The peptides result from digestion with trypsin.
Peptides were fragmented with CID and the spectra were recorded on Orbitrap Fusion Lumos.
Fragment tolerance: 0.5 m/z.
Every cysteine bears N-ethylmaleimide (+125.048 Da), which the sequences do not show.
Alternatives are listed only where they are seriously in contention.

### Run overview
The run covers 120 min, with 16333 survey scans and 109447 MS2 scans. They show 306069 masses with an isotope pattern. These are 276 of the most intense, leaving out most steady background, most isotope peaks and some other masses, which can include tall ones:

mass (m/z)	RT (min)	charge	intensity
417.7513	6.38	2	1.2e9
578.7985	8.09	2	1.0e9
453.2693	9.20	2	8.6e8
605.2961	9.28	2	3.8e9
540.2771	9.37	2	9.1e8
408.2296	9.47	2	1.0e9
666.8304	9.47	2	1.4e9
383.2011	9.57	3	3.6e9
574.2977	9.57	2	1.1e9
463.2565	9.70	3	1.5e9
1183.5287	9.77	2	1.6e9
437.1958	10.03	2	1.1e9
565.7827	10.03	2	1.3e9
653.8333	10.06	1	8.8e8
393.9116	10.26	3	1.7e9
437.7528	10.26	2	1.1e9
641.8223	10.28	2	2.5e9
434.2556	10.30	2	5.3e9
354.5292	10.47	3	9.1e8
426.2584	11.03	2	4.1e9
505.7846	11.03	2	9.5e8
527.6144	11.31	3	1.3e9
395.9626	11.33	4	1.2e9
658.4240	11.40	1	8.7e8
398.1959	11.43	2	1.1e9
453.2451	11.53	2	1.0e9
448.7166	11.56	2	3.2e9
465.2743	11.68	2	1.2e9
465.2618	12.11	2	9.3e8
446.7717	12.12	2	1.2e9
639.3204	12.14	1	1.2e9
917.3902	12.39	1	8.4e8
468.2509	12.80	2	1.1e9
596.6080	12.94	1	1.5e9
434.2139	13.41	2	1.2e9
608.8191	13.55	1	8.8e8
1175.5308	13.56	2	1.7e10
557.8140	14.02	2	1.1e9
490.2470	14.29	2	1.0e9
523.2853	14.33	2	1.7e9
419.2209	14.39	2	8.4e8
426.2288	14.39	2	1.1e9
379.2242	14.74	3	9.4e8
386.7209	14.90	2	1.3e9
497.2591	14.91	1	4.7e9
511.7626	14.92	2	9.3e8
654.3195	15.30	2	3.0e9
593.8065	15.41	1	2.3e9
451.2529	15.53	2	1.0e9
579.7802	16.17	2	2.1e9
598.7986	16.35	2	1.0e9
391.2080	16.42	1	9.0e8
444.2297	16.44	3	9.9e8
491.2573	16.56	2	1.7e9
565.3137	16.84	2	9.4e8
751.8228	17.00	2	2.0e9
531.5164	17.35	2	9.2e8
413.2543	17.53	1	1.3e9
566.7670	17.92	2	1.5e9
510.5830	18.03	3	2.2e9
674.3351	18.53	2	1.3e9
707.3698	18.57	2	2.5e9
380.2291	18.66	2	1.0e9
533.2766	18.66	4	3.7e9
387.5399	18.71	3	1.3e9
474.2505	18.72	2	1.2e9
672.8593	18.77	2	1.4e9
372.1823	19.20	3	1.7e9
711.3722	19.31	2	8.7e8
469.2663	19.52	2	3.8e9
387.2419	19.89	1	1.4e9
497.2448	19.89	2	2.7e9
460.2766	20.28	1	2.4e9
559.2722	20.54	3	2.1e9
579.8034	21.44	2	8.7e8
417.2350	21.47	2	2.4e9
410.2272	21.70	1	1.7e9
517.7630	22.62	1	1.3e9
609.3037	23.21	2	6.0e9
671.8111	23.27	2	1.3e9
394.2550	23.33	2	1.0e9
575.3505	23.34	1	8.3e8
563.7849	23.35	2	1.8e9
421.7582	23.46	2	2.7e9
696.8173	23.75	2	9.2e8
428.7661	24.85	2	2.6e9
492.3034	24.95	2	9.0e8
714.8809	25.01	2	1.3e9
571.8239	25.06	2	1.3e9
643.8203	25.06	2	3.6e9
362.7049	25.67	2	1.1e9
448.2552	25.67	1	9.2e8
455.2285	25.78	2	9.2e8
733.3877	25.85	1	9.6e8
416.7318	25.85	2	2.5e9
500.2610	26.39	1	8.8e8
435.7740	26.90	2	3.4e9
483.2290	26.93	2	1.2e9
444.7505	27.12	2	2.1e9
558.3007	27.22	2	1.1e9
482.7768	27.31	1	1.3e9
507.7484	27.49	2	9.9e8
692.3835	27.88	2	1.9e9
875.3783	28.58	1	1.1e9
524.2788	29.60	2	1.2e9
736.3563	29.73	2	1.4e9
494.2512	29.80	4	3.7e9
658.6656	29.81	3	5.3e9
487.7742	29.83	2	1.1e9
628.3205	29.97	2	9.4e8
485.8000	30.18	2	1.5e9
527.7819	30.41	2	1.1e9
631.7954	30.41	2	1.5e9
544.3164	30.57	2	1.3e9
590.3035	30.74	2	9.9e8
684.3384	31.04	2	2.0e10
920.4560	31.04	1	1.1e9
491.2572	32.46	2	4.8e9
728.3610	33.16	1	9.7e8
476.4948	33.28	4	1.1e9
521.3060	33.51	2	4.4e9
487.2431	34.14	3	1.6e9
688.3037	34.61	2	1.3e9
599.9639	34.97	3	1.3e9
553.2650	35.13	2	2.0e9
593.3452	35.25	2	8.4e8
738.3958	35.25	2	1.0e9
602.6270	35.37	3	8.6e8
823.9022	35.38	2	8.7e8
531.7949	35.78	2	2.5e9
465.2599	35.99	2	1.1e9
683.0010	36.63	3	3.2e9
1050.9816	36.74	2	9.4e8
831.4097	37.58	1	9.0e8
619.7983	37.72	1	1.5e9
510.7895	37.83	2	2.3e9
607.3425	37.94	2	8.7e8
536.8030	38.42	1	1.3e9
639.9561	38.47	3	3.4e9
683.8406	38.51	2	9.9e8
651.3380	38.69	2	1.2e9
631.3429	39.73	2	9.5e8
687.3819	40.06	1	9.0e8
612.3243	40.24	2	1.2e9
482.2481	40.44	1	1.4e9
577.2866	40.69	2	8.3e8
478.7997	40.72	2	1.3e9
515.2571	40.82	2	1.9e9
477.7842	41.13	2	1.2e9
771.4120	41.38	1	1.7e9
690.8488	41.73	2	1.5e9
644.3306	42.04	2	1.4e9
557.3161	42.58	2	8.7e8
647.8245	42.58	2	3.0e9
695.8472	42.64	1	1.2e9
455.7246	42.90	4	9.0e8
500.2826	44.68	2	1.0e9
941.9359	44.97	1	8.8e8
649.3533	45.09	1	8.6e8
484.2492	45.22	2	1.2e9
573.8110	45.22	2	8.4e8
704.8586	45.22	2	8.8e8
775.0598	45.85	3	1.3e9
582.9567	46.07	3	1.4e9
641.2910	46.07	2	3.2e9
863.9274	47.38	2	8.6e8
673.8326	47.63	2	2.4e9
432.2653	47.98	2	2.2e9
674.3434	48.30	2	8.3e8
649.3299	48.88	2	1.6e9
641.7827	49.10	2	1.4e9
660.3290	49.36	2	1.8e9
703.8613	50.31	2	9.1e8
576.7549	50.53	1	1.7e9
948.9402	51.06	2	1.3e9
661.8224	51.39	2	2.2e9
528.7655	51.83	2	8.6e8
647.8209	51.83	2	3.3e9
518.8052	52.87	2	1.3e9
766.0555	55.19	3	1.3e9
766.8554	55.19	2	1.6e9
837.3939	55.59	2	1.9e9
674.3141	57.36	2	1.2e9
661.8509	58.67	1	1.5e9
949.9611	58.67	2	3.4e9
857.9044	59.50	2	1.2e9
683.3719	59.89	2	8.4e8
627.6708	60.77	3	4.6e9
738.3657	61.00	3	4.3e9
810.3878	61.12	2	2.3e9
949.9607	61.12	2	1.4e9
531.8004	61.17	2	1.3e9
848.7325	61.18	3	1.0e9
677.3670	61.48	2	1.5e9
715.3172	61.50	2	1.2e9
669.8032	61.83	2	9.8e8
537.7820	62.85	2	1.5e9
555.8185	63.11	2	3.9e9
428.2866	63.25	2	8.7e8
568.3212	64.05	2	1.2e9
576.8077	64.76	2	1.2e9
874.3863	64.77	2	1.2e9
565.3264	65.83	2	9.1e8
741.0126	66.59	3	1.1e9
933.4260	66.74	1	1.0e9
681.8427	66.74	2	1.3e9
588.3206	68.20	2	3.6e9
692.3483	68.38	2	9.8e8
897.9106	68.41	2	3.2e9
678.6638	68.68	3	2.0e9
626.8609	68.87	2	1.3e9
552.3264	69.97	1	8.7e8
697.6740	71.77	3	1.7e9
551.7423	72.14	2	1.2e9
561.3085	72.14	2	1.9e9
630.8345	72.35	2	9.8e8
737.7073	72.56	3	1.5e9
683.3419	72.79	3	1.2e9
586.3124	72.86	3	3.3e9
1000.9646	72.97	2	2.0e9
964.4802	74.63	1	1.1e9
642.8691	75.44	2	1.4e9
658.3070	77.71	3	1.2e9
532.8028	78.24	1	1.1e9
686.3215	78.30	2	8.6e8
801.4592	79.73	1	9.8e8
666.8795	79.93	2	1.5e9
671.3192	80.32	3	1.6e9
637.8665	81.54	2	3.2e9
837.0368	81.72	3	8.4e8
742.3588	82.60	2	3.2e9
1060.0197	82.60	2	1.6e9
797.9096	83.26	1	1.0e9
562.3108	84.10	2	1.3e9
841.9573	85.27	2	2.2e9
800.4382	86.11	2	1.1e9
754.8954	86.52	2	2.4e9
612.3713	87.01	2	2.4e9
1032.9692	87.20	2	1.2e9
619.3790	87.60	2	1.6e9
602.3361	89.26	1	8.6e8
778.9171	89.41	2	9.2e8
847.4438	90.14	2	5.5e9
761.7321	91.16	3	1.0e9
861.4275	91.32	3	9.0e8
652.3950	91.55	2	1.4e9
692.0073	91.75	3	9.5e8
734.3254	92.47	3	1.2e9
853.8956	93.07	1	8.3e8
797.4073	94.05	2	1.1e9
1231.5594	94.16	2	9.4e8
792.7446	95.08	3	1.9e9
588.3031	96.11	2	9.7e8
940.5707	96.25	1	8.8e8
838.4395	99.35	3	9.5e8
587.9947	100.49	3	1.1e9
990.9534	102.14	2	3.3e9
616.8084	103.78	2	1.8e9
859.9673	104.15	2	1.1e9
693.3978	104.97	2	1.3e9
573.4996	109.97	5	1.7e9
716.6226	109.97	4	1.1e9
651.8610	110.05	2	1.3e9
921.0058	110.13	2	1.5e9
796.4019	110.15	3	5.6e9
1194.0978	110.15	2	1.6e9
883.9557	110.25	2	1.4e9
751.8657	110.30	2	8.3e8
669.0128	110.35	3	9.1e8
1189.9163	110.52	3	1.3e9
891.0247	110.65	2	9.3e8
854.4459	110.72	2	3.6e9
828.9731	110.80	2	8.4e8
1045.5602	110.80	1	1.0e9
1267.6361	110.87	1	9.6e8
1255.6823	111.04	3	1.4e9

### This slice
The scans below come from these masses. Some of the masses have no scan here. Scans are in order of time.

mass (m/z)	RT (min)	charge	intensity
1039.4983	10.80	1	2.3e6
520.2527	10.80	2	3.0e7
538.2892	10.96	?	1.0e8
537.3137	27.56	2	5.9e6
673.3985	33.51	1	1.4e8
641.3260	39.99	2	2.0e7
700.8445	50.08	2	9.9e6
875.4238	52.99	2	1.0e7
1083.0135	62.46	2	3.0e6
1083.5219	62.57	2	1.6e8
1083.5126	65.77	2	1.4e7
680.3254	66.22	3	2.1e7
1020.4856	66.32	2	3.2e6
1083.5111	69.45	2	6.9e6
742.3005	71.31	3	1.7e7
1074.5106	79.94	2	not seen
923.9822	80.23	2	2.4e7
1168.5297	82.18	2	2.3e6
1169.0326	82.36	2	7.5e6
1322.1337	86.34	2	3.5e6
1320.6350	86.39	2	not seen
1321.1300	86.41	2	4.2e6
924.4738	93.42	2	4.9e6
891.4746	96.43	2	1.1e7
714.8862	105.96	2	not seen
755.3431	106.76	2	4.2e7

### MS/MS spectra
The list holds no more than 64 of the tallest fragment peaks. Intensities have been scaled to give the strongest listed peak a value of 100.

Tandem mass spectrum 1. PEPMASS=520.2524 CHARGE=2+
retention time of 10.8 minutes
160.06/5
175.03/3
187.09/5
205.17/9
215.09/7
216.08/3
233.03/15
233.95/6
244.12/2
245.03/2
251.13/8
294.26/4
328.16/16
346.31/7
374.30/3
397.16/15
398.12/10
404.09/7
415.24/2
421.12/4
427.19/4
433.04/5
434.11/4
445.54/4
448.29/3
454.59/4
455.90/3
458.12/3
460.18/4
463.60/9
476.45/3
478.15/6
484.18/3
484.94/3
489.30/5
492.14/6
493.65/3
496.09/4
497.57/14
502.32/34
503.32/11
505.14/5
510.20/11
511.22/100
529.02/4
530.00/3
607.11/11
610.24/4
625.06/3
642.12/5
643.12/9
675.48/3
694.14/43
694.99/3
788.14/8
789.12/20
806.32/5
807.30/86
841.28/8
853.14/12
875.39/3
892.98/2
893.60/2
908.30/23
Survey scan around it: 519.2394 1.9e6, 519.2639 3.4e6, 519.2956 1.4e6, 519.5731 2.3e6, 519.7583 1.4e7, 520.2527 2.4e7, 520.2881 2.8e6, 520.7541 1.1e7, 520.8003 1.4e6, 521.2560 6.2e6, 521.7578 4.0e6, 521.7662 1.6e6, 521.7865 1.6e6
Fragment ions: 478.15 [y4] | 607.11 [y5 +E] | 694.14 [y6 +S] | 807.30 [y7 +L] | 908.30 [y8 +T] | 233.03 [b2 +MT] | 433.04 [b4 +LS] | 460.18 [y4-H2O] | 215.09 [b2-H2O] | 328.16 [b3-H2O] | 415.24 [b4-H2O] | 875.39 [b8-H2O] | 205.17 [a2] | 511.22 [precursor-H2O^2] | 694.99 [y6+i]
Assignment: MTLSEETTK (very high, 99%)

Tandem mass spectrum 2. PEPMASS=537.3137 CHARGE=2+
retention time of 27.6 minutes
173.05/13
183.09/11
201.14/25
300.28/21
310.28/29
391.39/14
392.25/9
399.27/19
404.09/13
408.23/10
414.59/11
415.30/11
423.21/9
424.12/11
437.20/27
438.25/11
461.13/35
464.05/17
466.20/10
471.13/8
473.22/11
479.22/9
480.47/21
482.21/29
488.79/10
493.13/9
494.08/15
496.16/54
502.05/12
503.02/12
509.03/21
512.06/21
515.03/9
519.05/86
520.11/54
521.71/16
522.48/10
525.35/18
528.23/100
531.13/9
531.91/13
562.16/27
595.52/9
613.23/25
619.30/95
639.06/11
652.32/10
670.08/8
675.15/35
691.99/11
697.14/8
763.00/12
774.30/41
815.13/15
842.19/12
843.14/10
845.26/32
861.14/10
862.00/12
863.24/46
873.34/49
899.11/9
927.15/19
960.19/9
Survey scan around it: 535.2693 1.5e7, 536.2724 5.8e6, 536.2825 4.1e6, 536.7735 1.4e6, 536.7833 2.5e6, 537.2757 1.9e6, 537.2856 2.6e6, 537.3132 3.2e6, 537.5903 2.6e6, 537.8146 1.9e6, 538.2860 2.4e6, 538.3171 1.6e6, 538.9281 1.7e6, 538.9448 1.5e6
Fragment ions: 404.09 [y3 +EQK] | 461.13 [y4 +G] | 562.16 [y5 +T] | 675.15 [y6 +L] | 774.30 [y7 +V] | 873.34 [y8 +V] | 437.20 [y8^2] | 201.14 [b2 +SI] | 399.27 [b4 +VV] | 512.06 [b5 +L] | 613.23 [b6 +T] | 183.09 [b2-H2O] | 652.32 [b7-H2O] | 173.05 [a2] | 528.23 [precursor-H2O^2]
Assignment: SIVVLTGEQK (very high, 98%)

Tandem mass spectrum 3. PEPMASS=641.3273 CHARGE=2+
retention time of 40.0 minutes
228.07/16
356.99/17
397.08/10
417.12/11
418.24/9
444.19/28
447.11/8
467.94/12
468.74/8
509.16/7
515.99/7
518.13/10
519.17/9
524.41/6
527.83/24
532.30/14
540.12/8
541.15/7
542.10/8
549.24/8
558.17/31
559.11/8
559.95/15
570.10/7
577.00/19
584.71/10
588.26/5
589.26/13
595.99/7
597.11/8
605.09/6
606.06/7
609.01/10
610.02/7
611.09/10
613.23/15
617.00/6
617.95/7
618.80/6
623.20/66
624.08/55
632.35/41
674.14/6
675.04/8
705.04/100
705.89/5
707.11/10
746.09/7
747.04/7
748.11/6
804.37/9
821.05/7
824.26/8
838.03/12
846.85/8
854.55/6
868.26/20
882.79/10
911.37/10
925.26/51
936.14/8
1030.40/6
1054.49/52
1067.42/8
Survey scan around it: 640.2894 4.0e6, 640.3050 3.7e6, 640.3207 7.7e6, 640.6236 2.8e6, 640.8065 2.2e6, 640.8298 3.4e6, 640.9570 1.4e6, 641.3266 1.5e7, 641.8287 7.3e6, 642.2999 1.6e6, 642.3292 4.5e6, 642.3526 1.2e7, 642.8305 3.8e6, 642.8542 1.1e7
Fragment ions: -
Assignment: not identified

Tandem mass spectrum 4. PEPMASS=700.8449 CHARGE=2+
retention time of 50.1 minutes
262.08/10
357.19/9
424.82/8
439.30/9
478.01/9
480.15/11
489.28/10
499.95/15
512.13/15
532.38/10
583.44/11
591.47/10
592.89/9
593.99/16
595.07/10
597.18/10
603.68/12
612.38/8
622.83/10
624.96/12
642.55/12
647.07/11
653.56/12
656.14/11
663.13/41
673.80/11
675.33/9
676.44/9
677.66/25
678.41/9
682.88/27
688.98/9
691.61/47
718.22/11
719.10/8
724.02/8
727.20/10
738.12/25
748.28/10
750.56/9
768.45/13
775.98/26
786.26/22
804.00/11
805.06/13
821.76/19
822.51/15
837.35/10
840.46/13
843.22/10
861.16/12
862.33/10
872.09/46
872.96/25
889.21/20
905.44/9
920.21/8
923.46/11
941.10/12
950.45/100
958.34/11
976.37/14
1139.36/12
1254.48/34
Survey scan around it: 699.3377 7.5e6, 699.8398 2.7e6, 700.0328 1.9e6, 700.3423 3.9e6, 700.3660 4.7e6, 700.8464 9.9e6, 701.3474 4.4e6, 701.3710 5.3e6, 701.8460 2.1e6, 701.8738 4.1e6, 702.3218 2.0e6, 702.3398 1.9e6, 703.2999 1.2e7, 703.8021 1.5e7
Fragment ions: 262.08 [y2 +DK] | 512.13 [y4 +SY] | 738.12 [y6 +IL] | 950.45 [y8 +PD] | 622.83 [y10^2 +MY] | 663.13 [b5] | 889.21 [b7 +IL] | 976.37 [b8 +S] | 1139.36 [b9 +Y] | 1254.48 [b10 +D] | 958.34 [b8-H2O] | 691.61 [precursor-H2O^2]
Assignment: RMYPDILSYDK (very high, 99%)

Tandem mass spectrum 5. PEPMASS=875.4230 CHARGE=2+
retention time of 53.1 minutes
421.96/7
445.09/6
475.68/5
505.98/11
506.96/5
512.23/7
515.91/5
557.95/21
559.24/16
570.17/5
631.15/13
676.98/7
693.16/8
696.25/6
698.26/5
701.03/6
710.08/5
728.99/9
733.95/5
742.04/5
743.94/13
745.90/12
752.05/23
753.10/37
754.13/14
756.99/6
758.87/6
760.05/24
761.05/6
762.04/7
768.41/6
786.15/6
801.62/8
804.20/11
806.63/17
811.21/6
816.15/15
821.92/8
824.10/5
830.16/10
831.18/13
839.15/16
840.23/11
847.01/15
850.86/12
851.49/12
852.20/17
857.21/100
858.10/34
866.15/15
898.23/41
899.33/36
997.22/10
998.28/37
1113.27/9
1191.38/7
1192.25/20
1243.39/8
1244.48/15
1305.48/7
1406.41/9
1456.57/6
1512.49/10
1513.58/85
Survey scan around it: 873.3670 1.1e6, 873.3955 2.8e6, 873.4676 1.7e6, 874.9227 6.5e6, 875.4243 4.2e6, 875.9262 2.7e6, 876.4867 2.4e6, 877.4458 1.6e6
Fragment ions: 445.09 [y5] | 557.95 [y6 +I] | 898.23 [y10] | 997.22 [y11 +V] | 1243.39 [y13 +MD] | 1512.49 [y16 +GPD] | 806.63 [y17^2 +V] | 505.98 [b5] | 752.05 [b7 +MD] | 1191.38 [b12] | 733.95 [b7-H2O]
Assignment: HVGPDMDVPAGDIGVGGR picked at isotope +1 (very high, 99%)

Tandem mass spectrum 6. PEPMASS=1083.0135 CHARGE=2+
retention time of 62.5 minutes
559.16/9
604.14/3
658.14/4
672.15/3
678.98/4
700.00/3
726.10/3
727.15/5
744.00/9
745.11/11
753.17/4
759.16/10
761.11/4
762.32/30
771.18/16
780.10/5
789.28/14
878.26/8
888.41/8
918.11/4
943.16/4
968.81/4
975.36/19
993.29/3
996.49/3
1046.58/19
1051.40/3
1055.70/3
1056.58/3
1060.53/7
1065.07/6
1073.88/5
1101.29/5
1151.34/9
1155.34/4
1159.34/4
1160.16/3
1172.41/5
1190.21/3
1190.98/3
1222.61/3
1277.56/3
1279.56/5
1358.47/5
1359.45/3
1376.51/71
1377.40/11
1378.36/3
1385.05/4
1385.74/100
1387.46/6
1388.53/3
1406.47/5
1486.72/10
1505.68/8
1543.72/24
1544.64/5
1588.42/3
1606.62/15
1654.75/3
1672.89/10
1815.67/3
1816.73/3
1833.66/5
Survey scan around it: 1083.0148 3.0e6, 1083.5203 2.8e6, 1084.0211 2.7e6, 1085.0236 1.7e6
Fragment ions: 559.16 [y5] | 672.15 [y6 +I] | 759.16 [y7 +S] | 888.41 [y8 +E] | 975.36 [y9 +S] | 1046.58 [y10 +A] | 1385.74 [y13 +PEL] | 1486.72 [y14 +T] | 744.00 [y14^2] | 1543.72 [y15 +G] | 1672.89 [y16 +E] | 780.10 [b8] | 1277.56 [b13] | 1406.47 [b14 +E] | 1606.62 [b16 +SI] | 1833.66 [b18 +NI] | 1654.75 [y16-H2O] | 604.14 [b6-H2O] | 762.32 [b8-H2O] | 1101.29 [b11-H2O] | 1172.41 [b12-H2O] | 1815.67 [b18-H2O] | 1544.64 [y15+i]
Assignment: GNGTYEGTPELASESININAK (high, 90%)

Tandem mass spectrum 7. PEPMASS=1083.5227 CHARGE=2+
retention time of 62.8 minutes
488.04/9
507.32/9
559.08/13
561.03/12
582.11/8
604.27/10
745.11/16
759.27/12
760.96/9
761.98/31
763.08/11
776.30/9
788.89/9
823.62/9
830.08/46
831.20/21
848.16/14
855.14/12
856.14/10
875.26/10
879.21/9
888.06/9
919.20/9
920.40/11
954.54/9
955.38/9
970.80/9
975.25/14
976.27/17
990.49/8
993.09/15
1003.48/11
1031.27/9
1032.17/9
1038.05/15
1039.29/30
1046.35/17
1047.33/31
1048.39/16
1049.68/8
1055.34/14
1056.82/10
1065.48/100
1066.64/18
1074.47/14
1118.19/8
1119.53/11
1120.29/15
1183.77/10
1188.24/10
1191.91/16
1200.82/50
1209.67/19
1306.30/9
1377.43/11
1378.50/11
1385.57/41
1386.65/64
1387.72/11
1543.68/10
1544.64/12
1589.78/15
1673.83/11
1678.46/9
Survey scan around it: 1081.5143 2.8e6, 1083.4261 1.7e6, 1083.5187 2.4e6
Fragment ions: 559.08 [y5] | 759.27 [y7 +SI] | 888.06 [y8 +E] | 975.25 [y9 +S] | 1046.35 [y10 +A] | 1385.57 [y13 +PEL] | 1543.68 [y15 +GT] | 761.98 [b8-H2O] | 1544.64 [y15+i]
Assignment: GNGTYEGTPELASESININAK picked at isotope +1 (high, 90%)

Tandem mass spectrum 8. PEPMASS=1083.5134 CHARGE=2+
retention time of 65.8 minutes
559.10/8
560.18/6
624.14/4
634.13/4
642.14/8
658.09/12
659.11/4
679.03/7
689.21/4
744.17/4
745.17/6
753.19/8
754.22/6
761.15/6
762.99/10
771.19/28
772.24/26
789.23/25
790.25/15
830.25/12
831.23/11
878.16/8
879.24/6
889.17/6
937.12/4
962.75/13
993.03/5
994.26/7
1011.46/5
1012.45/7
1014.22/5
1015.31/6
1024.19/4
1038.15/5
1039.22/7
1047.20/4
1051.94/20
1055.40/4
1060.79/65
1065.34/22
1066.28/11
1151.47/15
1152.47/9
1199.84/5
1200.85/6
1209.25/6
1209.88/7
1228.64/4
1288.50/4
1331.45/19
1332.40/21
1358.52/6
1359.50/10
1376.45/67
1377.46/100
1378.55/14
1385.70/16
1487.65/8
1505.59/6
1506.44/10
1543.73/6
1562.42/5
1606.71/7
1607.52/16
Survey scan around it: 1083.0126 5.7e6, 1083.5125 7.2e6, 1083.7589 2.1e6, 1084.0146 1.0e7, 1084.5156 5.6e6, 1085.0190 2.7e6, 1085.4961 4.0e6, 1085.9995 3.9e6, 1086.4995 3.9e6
Fragment ions: -
Assignment: unassigned

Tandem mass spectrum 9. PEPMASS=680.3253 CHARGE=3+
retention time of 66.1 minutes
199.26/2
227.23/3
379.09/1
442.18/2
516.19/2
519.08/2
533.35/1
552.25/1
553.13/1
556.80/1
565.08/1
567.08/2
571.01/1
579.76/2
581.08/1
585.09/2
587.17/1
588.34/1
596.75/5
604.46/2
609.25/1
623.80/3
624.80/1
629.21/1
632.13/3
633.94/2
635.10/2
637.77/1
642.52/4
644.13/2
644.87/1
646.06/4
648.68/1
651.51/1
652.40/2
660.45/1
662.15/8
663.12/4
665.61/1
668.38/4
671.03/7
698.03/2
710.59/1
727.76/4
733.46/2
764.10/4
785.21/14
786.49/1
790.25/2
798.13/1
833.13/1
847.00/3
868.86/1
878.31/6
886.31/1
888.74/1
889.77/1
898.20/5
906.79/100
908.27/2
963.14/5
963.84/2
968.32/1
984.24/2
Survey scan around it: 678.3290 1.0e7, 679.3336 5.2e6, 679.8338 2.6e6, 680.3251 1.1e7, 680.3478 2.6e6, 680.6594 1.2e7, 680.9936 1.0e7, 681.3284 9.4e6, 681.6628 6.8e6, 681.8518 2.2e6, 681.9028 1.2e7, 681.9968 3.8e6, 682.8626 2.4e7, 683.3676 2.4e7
Fragment ions: 764.10 [y7] | 596.75 [y10^2 +HQY] | 646.06 [y11^2 +V] | 727.76 [y12^2 +Y] | 785.21 [y13^2 +D] | 878.31 [y14^2 +W] | 906.79 [y15^2 +G] | 963.14 [y16^2 +L] | 567.08 [b5-H2O] | 442.18 [a4]
Assignment: LLGWDYVHQYSSAEQSR (very high, 99%)

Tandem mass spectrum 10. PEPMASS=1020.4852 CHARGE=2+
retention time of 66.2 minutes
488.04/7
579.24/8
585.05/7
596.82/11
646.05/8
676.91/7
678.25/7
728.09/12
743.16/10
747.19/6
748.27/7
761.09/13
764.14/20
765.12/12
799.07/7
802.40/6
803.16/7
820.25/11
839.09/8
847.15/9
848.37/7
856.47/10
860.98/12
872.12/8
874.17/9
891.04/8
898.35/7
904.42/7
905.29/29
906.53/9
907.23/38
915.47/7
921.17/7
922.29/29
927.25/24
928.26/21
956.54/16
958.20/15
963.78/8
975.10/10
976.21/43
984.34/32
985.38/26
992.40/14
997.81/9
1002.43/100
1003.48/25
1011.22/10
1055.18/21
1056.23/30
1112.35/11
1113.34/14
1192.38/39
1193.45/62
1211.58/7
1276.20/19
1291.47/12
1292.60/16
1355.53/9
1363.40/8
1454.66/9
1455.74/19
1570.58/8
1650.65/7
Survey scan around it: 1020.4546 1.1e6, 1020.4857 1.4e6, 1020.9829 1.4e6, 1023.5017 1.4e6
Fragment ions: 764.14 [y7] | 927.25 [y8 +Y] | 1192.38 [y10 +HQ] | 596.82 [y10^2] | 1291.47 [y11 +V] | 1454.66 [y12 +Y] | 907.23 [y15^2 +GWD] | 963.78 [y16^2 +L] | 585.05 [b5] | 748.27 [b6 +Y] | 847.15 [b7 +V] | 984.34 [b8 +H] | 1112.35 [b9 +Q] | 747.19 [y7-NH3] | 765.12 [y7+i]
Assignment: LLGWDYVHQYSSAEQSR picked at isotope +1 (high, 95%)

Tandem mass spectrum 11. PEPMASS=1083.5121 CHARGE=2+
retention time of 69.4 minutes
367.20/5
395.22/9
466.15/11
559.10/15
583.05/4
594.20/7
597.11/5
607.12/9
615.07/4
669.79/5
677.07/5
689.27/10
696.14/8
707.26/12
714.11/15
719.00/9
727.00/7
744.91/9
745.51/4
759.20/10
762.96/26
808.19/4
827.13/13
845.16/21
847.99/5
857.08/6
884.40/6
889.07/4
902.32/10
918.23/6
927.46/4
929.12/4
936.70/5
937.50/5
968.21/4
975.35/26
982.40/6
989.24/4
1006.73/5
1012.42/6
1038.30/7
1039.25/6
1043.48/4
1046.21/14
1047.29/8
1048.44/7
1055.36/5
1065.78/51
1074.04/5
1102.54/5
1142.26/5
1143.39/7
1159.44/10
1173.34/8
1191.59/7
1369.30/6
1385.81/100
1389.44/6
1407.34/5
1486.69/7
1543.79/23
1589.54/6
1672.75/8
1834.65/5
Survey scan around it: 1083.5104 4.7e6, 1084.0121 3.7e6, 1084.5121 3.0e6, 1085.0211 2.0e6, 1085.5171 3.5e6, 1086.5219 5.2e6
Against scan 6, this peptide measures about 1.00 Da heavier. Shared peaks include scan 6's y5, y7, y9, y10, y13, y14, y15 and y16.
Fragment ions: 559.10 [y5] | 759.20 [y7 +SI] | 975.35 [y9 +SE] | 1046.21 [y10 +A] | 1159.44 [y11 +L] | 1385.81 [y13 +PE] | 1486.69 [y14 +T] | 1543.79 [y15 +G] | 1672.75 [y16 +E] | 1407.34 [b14] | 1834.65 [b18] | 762.96 [b8-H2O] | 989.24 [b10-H2O] | 1173.34 [b12-H2O] | 1389.44 [b14-H2O] | 1589.54 [b16-H2O] | 466.15 [a5] | 1047.29 [y10+i]
Assignment: GN(deam)GTYEGTPELASESININAK (high, 95%)

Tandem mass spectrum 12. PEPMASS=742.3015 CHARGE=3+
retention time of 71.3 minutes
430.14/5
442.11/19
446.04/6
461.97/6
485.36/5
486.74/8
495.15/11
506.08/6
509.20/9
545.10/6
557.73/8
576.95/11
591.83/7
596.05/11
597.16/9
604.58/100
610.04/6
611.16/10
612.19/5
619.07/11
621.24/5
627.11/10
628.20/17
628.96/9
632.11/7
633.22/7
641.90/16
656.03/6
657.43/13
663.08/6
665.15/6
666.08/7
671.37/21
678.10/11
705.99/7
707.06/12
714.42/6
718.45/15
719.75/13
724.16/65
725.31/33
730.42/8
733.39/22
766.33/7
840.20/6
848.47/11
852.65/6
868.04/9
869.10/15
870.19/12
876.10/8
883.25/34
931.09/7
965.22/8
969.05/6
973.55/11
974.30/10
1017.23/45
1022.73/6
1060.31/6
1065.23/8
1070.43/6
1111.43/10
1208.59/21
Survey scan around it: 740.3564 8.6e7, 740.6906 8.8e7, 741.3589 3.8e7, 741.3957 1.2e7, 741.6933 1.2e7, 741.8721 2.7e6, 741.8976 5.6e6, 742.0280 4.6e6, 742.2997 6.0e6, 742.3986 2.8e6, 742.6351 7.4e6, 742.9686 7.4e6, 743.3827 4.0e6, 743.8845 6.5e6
Fragment ions: 657.43 [y5] | 883.25 [y7 +PE] | 442.11 [y7^2] | 1111.43 [y8 +C] | 1208.59 [y9 +P] | 604.58 [y9^2] | 678.10 [y10^2 +F] | 1017.23 [b7] | 557.73 [b8^2 +P] | 509.20 [b7^2 or b4-H2O]
Assignment: FQHNDCFPCPEQGCPK (high, 90%)

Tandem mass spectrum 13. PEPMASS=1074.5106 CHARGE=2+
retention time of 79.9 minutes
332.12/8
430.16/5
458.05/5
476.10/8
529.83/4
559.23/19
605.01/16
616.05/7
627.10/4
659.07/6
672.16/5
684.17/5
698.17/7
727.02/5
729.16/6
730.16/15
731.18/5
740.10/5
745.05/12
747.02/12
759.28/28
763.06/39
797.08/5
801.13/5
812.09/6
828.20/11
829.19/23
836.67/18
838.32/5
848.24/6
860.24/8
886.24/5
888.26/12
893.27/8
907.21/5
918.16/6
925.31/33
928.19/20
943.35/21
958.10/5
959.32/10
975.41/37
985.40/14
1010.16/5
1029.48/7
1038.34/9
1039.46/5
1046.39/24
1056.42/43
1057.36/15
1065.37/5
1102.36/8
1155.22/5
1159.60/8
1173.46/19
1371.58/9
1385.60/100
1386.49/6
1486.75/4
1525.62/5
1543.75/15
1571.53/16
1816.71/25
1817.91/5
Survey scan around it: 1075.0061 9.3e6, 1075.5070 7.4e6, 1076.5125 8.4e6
Compared with scan 6, this peptide measures about 17.01 Da lighter. Shared peaks include scan 6's y6, y7, y8, y9, y10, y13, y14 and y15. Shifted by that mass: scan 6's b8 to 763.06, b18 to 1816.71.
Fragment ions: 332.12 [y3 +NAK] | 559.23 [y5 +NI] | 672.16 [y6 +I] | 759.28 [y7 +S] | 888.26 [y8 +E] | 975.41 [y9 +S] | 1046.39 [y10 +A] | 1159.60 [y11 +L] | 1385.60 [y13 +PE] | 1486.75 [y14 +T] | 1543.75 [y15 +G] | 836.67 [y16^2 +E] | 476.10 [b5] | 605.01 [b6 +E] | 763.06 [b8 +GT] | 860.24 [b9 +P] | 1102.36 [b11 +EL] | 1173.46 [b12 +A] | 1816.71 [b18] | 1029.48 [y10-NH3] | 1525.62 [y15-H2O] | 458.05 [b5-H2O] | 745.05 [b8-H2O] | 1371.58 [b14-H2O] | 1571.53 [b16-H2O] | 1065.37 [precursor-H2O^2] | 1386.49 [y13+i]
Assignment: GN(-nh3)GTYEGTPELASESININAK (moderate, 70%)

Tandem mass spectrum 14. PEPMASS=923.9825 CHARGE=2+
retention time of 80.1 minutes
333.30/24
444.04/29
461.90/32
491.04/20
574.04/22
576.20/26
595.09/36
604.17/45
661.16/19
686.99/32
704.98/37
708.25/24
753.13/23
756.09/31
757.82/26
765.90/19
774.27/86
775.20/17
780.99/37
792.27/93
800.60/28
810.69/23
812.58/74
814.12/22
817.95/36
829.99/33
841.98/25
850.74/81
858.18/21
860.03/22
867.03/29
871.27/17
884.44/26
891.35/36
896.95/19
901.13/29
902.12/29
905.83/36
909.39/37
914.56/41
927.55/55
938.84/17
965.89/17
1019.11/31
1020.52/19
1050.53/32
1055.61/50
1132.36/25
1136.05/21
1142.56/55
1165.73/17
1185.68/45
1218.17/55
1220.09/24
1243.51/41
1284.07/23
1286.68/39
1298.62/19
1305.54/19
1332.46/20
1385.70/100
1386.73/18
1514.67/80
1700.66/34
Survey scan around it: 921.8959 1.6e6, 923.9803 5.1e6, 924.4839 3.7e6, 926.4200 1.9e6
Fragment ions: 461.90 [y3 +EWQ] | 829.99 [y7] | 927.55 [y8 +P] | 1055.61 [y9 +K] | 1142.56 [y10 +S] | 1243.51 [y11 +T] | 817.95 [y14^2 +YDI] | 491.04 [b4] | 604.17 [b5 +I] | 792.27 [b7 +TS] | 1185.68 [b11] | 1286.68 [b12 +T] | 1385.70 [b13 +V] | 1514.67 [b14 +E] | 757.82 [b14^2] | 1700.66 [b15 +W] | 444.04 [y3-H2O] | 774.27 [b7-H2O] | 576.20 [a5] | 914.56 [precursor-H2O^2] | 775.20 [b7-H2O+i] | 1386.73 [b13+i]
Assignment: IVYDITSKPPATVEWQ (very high, 99%)

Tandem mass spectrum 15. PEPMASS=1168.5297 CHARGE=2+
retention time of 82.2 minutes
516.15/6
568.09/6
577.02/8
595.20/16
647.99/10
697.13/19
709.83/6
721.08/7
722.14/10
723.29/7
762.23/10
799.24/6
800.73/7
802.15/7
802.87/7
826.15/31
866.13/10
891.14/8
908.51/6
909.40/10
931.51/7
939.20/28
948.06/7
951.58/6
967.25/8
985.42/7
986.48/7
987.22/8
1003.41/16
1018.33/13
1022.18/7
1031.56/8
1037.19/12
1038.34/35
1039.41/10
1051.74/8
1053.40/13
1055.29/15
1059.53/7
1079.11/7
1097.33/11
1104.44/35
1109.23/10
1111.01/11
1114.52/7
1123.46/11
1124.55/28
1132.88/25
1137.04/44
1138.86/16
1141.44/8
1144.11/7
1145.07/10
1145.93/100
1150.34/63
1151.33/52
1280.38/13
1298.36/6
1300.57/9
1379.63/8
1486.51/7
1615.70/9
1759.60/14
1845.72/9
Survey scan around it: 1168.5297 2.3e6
Fragment ions: 697.13 [y6] | 826.15 [y7 +E] | 939.20 [y8 +I] | 1038.34 [y9 +V] | 1300.57 [y11 +YV] | 1486.51 [y13 +AD] | 1615.70 [y14 +E] | 1845.72 [y16 +TE] | 1055.29 [y18^2 +TY] | 1104.44 [y19^2 +P] | 721.08 [b6] | 1298.36 [b11] | 799.24 [y14-H2O^2] | 1018.33 [b9-H2O] | 1280.38 [b11-H2O] | 1379.63 [b12-H2O] | 1039.41 [y9+i]
Assignment: EPTYTEEADYVVIESTYGNR (very high, 99%)

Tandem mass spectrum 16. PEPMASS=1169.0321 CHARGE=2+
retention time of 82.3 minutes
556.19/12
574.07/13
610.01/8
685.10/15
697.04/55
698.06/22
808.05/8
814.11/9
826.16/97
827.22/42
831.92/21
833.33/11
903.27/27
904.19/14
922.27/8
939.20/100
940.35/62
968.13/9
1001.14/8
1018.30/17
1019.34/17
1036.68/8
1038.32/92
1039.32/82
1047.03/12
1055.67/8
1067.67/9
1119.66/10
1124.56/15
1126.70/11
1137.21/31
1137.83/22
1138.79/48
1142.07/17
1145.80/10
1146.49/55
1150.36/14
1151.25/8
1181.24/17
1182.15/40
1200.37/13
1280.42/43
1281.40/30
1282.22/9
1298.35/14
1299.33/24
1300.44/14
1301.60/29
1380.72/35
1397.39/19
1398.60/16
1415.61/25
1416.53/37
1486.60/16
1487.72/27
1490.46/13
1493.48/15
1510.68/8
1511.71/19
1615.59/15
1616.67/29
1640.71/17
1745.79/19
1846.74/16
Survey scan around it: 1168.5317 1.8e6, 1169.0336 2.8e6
Fragment ions: 610.01 [y5] | 697.04 [y6 +S] | 826.16 [y7 +E] | 939.20 [y8 +I] | 1038.32 [y9 +V] | 1137.21 [y10 +V] | 1415.61 [y12 +DY] | 1486.60 [y13 +A] | 1615.59 [y14 +E] | 1298.35 [b11] | 1397.39 [b12 +V] | 1510.68 [b13 +I] | 922.27 [y8-NH3] | 574.07 [b5-H2O] | 903.27 [b8-H2O] | 1018.30 [b9-H2O] | 1181.24 [b10-H2O] | 1280.42 [b11-H2O] | 698.06 [y6+i] | 827.22 [y7+i] | 904.19 [b8-H2O+i] | 940.35 [y8+i] | 1281.40 [b11-H2O+i]
Assignment: EPTYTEEADYVVIESTYGNR picked at isotope +1 (high, 95%)

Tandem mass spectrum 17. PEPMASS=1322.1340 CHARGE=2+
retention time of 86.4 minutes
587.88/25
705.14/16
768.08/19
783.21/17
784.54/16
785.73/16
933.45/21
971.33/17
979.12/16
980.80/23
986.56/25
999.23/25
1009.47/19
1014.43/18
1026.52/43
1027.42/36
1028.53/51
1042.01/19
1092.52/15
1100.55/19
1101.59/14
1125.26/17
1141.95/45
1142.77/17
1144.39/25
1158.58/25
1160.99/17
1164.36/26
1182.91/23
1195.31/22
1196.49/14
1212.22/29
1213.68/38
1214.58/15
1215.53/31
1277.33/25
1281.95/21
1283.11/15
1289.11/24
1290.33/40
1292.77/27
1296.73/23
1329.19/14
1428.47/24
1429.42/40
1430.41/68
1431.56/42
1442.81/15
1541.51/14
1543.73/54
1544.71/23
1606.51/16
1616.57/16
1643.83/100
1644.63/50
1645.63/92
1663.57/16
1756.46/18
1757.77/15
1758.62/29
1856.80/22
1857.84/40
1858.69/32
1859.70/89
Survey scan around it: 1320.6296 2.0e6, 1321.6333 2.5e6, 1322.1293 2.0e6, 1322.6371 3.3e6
Fragment ions: 705.14 [y6] | 1026.52 [y9 +GYT] | 1541.51 [y14] | 1856.80 [y17 +TLT] | 1428.47 [y13 or b14] | 1027.42 [y9+i]
Assignment: TDVSGQPVTLTLTDADGYTNEVTDK picked at isotope +3 (very low, 35%); alternatively TDVSGQPVTLTLTDADGYTN(deam)EVTDK picked at isotope +2 (very low, 30%); alternatively TDVSGQ(deam)PVTLTLTDADGYTNEVTDK picked at isotope +2 (very low, 15%)

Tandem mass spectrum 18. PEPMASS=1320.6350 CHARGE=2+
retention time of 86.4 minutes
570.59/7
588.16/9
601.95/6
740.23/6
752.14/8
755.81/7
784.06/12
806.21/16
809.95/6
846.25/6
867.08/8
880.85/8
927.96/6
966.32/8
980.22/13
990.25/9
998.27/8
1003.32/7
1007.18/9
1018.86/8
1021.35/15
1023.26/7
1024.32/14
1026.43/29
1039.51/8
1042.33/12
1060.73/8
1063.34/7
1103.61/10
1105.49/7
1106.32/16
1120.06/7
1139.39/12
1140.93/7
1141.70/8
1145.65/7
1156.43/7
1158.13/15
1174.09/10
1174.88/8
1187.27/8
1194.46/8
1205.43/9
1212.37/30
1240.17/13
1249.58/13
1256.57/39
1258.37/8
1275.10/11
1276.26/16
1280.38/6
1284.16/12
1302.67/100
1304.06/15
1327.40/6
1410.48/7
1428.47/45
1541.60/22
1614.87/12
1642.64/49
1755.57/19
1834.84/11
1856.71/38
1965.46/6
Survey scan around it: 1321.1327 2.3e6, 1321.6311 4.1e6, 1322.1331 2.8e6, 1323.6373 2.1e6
Fragment ions: 806.21 [y7] | 1026.43 [y9 +GY] | 1212.37 [y11 +AD] | 1327.40 [y12 +D] | 1428.47 [y13 +T] | 1541.60 [y14 +L] | 1642.64 [y15 +T] | 1755.57 [y16 +L] | 1856.71 [y17 +T] | 588.16 [b6] | 784.06 [b8 +PV] | 998.27 [b10 +TL] | 1614.87 [b16] | 1834.84 [b18 +GY] | 867.08 [b9-H2O] | 980.22 [b10-H2O]
Assignment: TDVSGQPVTLTLTDADGYTNEVTDK (high, 90%)

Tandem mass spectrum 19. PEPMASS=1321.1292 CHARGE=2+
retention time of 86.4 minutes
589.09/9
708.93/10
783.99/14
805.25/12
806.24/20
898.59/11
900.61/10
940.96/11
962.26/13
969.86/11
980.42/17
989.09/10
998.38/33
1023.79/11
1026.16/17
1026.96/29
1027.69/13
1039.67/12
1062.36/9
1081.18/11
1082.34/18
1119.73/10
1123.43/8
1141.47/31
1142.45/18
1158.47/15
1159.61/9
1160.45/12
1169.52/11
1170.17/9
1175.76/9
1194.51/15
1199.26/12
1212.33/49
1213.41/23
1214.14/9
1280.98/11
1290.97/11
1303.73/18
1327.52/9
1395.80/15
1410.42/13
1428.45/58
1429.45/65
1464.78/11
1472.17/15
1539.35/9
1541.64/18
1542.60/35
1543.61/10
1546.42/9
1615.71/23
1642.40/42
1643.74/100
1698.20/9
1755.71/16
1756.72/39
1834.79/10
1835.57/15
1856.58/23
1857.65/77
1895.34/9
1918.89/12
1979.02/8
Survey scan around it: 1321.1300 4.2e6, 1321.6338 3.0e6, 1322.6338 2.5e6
Fragment ions: 806.24 [y7] | 1026.16 [y9 +GY] | 1141.47 [y10 +D] | 1212.33 [y11 +A] | 1327.52 [y12 +D] | 1428.45 [y13 +T] | 1541.64 [y14 +L] | 1642.40 [y15 +T] | 1755.71 [y16 +L] | 1856.58 [y17 +T] | 1026.96 [y19^2 +PV] | 1119.73 [y21^2 +GQ] | 783.99 [b8] | 998.38 [b10 +TL] | 1834.79 [b18] | 1123.43 [y10-H2O] | 980.42 [b10-H2O] | 1082.34 [b11-NH3] | 1918.89 [b19-NH3] | 1194.51 [b12-H2O or y11-H2O] | 1410.42 [y13-H2O or b14-H2O] | 1142.45 [y10+i] | 1213.41 [y11+i] | 1429.45 [y13+i]
Assignment: TDVSGQPVTLTLTDADGYTNEVTDK picked at isotope +1 (very high, 98%)

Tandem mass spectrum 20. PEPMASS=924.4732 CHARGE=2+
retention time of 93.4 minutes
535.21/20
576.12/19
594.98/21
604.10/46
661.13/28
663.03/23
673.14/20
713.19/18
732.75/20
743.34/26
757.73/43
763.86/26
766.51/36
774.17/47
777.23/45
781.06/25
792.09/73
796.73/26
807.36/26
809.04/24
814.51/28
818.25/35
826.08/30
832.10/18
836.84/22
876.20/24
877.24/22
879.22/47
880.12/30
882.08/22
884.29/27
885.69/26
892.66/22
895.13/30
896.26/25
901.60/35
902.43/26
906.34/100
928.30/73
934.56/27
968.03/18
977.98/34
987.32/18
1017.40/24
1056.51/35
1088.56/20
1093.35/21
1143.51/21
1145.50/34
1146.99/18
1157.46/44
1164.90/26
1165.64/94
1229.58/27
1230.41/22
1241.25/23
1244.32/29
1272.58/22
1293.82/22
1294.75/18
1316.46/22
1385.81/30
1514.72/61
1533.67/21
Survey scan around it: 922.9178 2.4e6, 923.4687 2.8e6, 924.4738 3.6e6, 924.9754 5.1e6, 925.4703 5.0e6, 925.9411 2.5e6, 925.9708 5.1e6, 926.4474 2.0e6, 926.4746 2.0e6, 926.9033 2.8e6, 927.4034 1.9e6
Compared with scan 14, the neutral mass is about 0.98 Da heavier. Shared peaks include that scan's b5, b7, b13, b14 and y14^2.
Fragment ions: 663.03 [y5] | 928.30 [y8 +PPA] | 1056.51 [y9 +K] | 1143.51 [y10 +S] | 1244.32 [y11 +T] | 818.25 [y14^2 +YDI] | 604.10 [b5] | 792.09 [b7 +TS] | 1017.40 [b9 +KP] | 1385.81 [b13] | 1514.72 [b14 +E] | 774.17 [b7-H2O] | 576.12 [a5]
Assignment: IVYDITSKPPATVEWQ(deam) (very high, 99%)

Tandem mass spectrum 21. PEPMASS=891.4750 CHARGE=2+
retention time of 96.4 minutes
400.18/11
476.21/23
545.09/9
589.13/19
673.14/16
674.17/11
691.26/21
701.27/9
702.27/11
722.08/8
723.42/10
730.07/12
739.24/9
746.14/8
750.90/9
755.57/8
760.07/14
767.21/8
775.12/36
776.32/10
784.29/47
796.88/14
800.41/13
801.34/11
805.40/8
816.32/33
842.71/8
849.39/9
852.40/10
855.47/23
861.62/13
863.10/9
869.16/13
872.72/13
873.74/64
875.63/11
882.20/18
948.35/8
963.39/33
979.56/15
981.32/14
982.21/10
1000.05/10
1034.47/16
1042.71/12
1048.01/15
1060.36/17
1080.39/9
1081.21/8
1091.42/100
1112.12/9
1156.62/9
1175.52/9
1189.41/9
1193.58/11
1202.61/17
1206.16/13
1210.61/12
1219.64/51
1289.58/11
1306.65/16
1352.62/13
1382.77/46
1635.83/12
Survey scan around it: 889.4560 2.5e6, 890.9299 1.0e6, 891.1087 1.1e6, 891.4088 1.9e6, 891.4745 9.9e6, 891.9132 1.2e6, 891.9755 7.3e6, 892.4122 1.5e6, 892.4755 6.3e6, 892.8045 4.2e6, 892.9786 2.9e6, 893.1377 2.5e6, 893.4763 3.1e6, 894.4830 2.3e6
Fragment ions: 476.21 [y4] | 589.13 [y5 +I] | 702.27 [y6 +I] | 816.32 [y7 +N] | 963.39 [y8 +F] | 1034.47 [y9 +A] | 1091.42 [y10 +G] | 1219.64 [y11 +Q] | 1382.77 [y12 +Y] | 784.29 [y14^2 +GQ] | 400.18 [b4] | 691.26 [b6 +YQ] | 1080.39 [b10] | 1193.58 [b11 +I] | 1306.65 [b12 +I] | 1635.83 [b15 +TEV] | 1202.61 [y11-NH3] | 545.09 [b5-H2O] | 673.14 [b6-H2O] | 948.35 [b9-H2O] | 1175.52 [b11-H2O] | 1289.58 [b12-NH3] | 882.20 [precursor-H2O^2]
Assignment: TLGQYQGAFNIITEVK (very high, 99%)

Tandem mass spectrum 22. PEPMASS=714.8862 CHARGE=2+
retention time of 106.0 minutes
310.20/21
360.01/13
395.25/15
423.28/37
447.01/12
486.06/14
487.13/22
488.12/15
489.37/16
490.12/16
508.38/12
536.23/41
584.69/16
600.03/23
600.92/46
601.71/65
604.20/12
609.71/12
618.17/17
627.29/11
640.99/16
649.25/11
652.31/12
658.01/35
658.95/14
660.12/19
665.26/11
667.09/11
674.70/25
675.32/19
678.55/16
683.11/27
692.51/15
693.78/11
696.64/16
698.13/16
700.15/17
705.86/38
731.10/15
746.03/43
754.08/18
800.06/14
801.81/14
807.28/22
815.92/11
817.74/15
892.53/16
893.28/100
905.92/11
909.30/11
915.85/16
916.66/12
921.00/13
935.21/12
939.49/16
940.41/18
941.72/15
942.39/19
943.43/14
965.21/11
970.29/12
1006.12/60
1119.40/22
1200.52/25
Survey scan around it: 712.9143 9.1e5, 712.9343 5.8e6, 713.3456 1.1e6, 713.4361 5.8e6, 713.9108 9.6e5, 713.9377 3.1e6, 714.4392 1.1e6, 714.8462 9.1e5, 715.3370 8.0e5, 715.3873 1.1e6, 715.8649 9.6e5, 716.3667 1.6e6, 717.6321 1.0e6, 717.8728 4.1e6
Fragment ions: 360.01 [y4] | 447.01 [y5 +S] | 675.32 [y6 +C] | 746.03 [y7 +A] | 893.28 [y8 +F] | 1006.12 [y9 +L] | 1119.40 [y10 +I] | 609.71 [y11^2 +V] | 310.20 [b3 +LPV] | 423.28 [b4 +I] | 536.23 [b5 +L] | 683.11 [b6 +F] | 1200.52 [y11-H2O] | 600.92 [y11-H2O^2] | 665.26 [b6-H2O] | 395.25 [a4] | 705.86 [precursor-H2O^2]
Assignment: LPVILFACSGGAR (very high, 99%)

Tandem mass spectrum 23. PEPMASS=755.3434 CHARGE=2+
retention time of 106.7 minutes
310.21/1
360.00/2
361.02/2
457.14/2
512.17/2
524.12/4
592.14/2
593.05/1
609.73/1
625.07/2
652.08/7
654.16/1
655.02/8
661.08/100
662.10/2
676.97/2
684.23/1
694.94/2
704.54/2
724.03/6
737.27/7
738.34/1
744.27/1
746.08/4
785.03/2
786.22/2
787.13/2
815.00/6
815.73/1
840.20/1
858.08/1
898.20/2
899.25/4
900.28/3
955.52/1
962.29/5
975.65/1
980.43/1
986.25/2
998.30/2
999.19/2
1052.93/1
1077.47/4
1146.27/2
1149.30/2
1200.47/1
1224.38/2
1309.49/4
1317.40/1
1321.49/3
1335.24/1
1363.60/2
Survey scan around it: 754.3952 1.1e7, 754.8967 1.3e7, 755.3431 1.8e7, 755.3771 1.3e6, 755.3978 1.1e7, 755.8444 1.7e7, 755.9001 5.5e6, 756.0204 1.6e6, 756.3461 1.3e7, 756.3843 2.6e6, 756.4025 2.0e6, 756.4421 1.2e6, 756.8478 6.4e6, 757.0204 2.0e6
Fragment ions: 361.02 [y2 +WR] | 524.12 [y3 +Y] | 652.08 [y4 +Q] | 962.29 [y6 +FY] | 1077.47 [y7 +D] | 1321.49 [y9 +PF] | 661.08 [y9^2] | 704.54 [y10^2 +S] | 694.94 [b6] | 746.08 [precursor-H2O^2]
Assignment: TSPFDFYQYWR (very high, 99%)

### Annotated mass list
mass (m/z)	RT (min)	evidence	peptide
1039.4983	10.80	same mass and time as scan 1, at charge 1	MTLSEETTK
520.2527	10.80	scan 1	MTLSEETTK
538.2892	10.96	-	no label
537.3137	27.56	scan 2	SIVVLTGEQK
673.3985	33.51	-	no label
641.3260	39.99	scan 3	no label
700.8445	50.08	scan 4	RMYPDILSYDK
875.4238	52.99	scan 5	HVGPDMDVPAGDIGVGGR picked at isotope +1
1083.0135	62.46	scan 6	GNGTYEGTPELASESININAK
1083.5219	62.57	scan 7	GNGTYEGTPELASESININAK picked at isotope +1
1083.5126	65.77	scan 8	no label
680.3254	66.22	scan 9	LLGWDYVHQYSSAEQSR
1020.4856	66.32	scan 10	LLGWDYVHQYSSAEQSR picked at isotope +1
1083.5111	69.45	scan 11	GN(deam)GTYEGTPELASESININAK
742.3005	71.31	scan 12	FQHNDCFPCPEQGCPK
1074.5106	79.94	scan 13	GN(-nh3)GTYEGTPELASESININAK (uncertain)
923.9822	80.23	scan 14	IVYDITSKPPATVEWQ
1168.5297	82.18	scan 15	EPTYTEEADYVVIESTYGNR
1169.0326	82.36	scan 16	EPTYTEEADYVVIESTYGNR picked at isotope +1
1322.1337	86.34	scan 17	TDVSGQPVTLTLTDADGYTNEVTDK picked at isotope +3 (uncertain)
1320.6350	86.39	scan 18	TDVSGQPVTLTLTDADGYTNEVTDK
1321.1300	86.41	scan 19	TDVSGQPVTLTLTDADGYTNEVTDK picked at isotope +1
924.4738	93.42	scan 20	IVYDITSKPPATVEWQ(deam)
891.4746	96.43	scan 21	TLGQYQGAFNIITEVK
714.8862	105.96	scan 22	LPVILFACSGGAR
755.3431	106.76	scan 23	TSPFDFYQYWR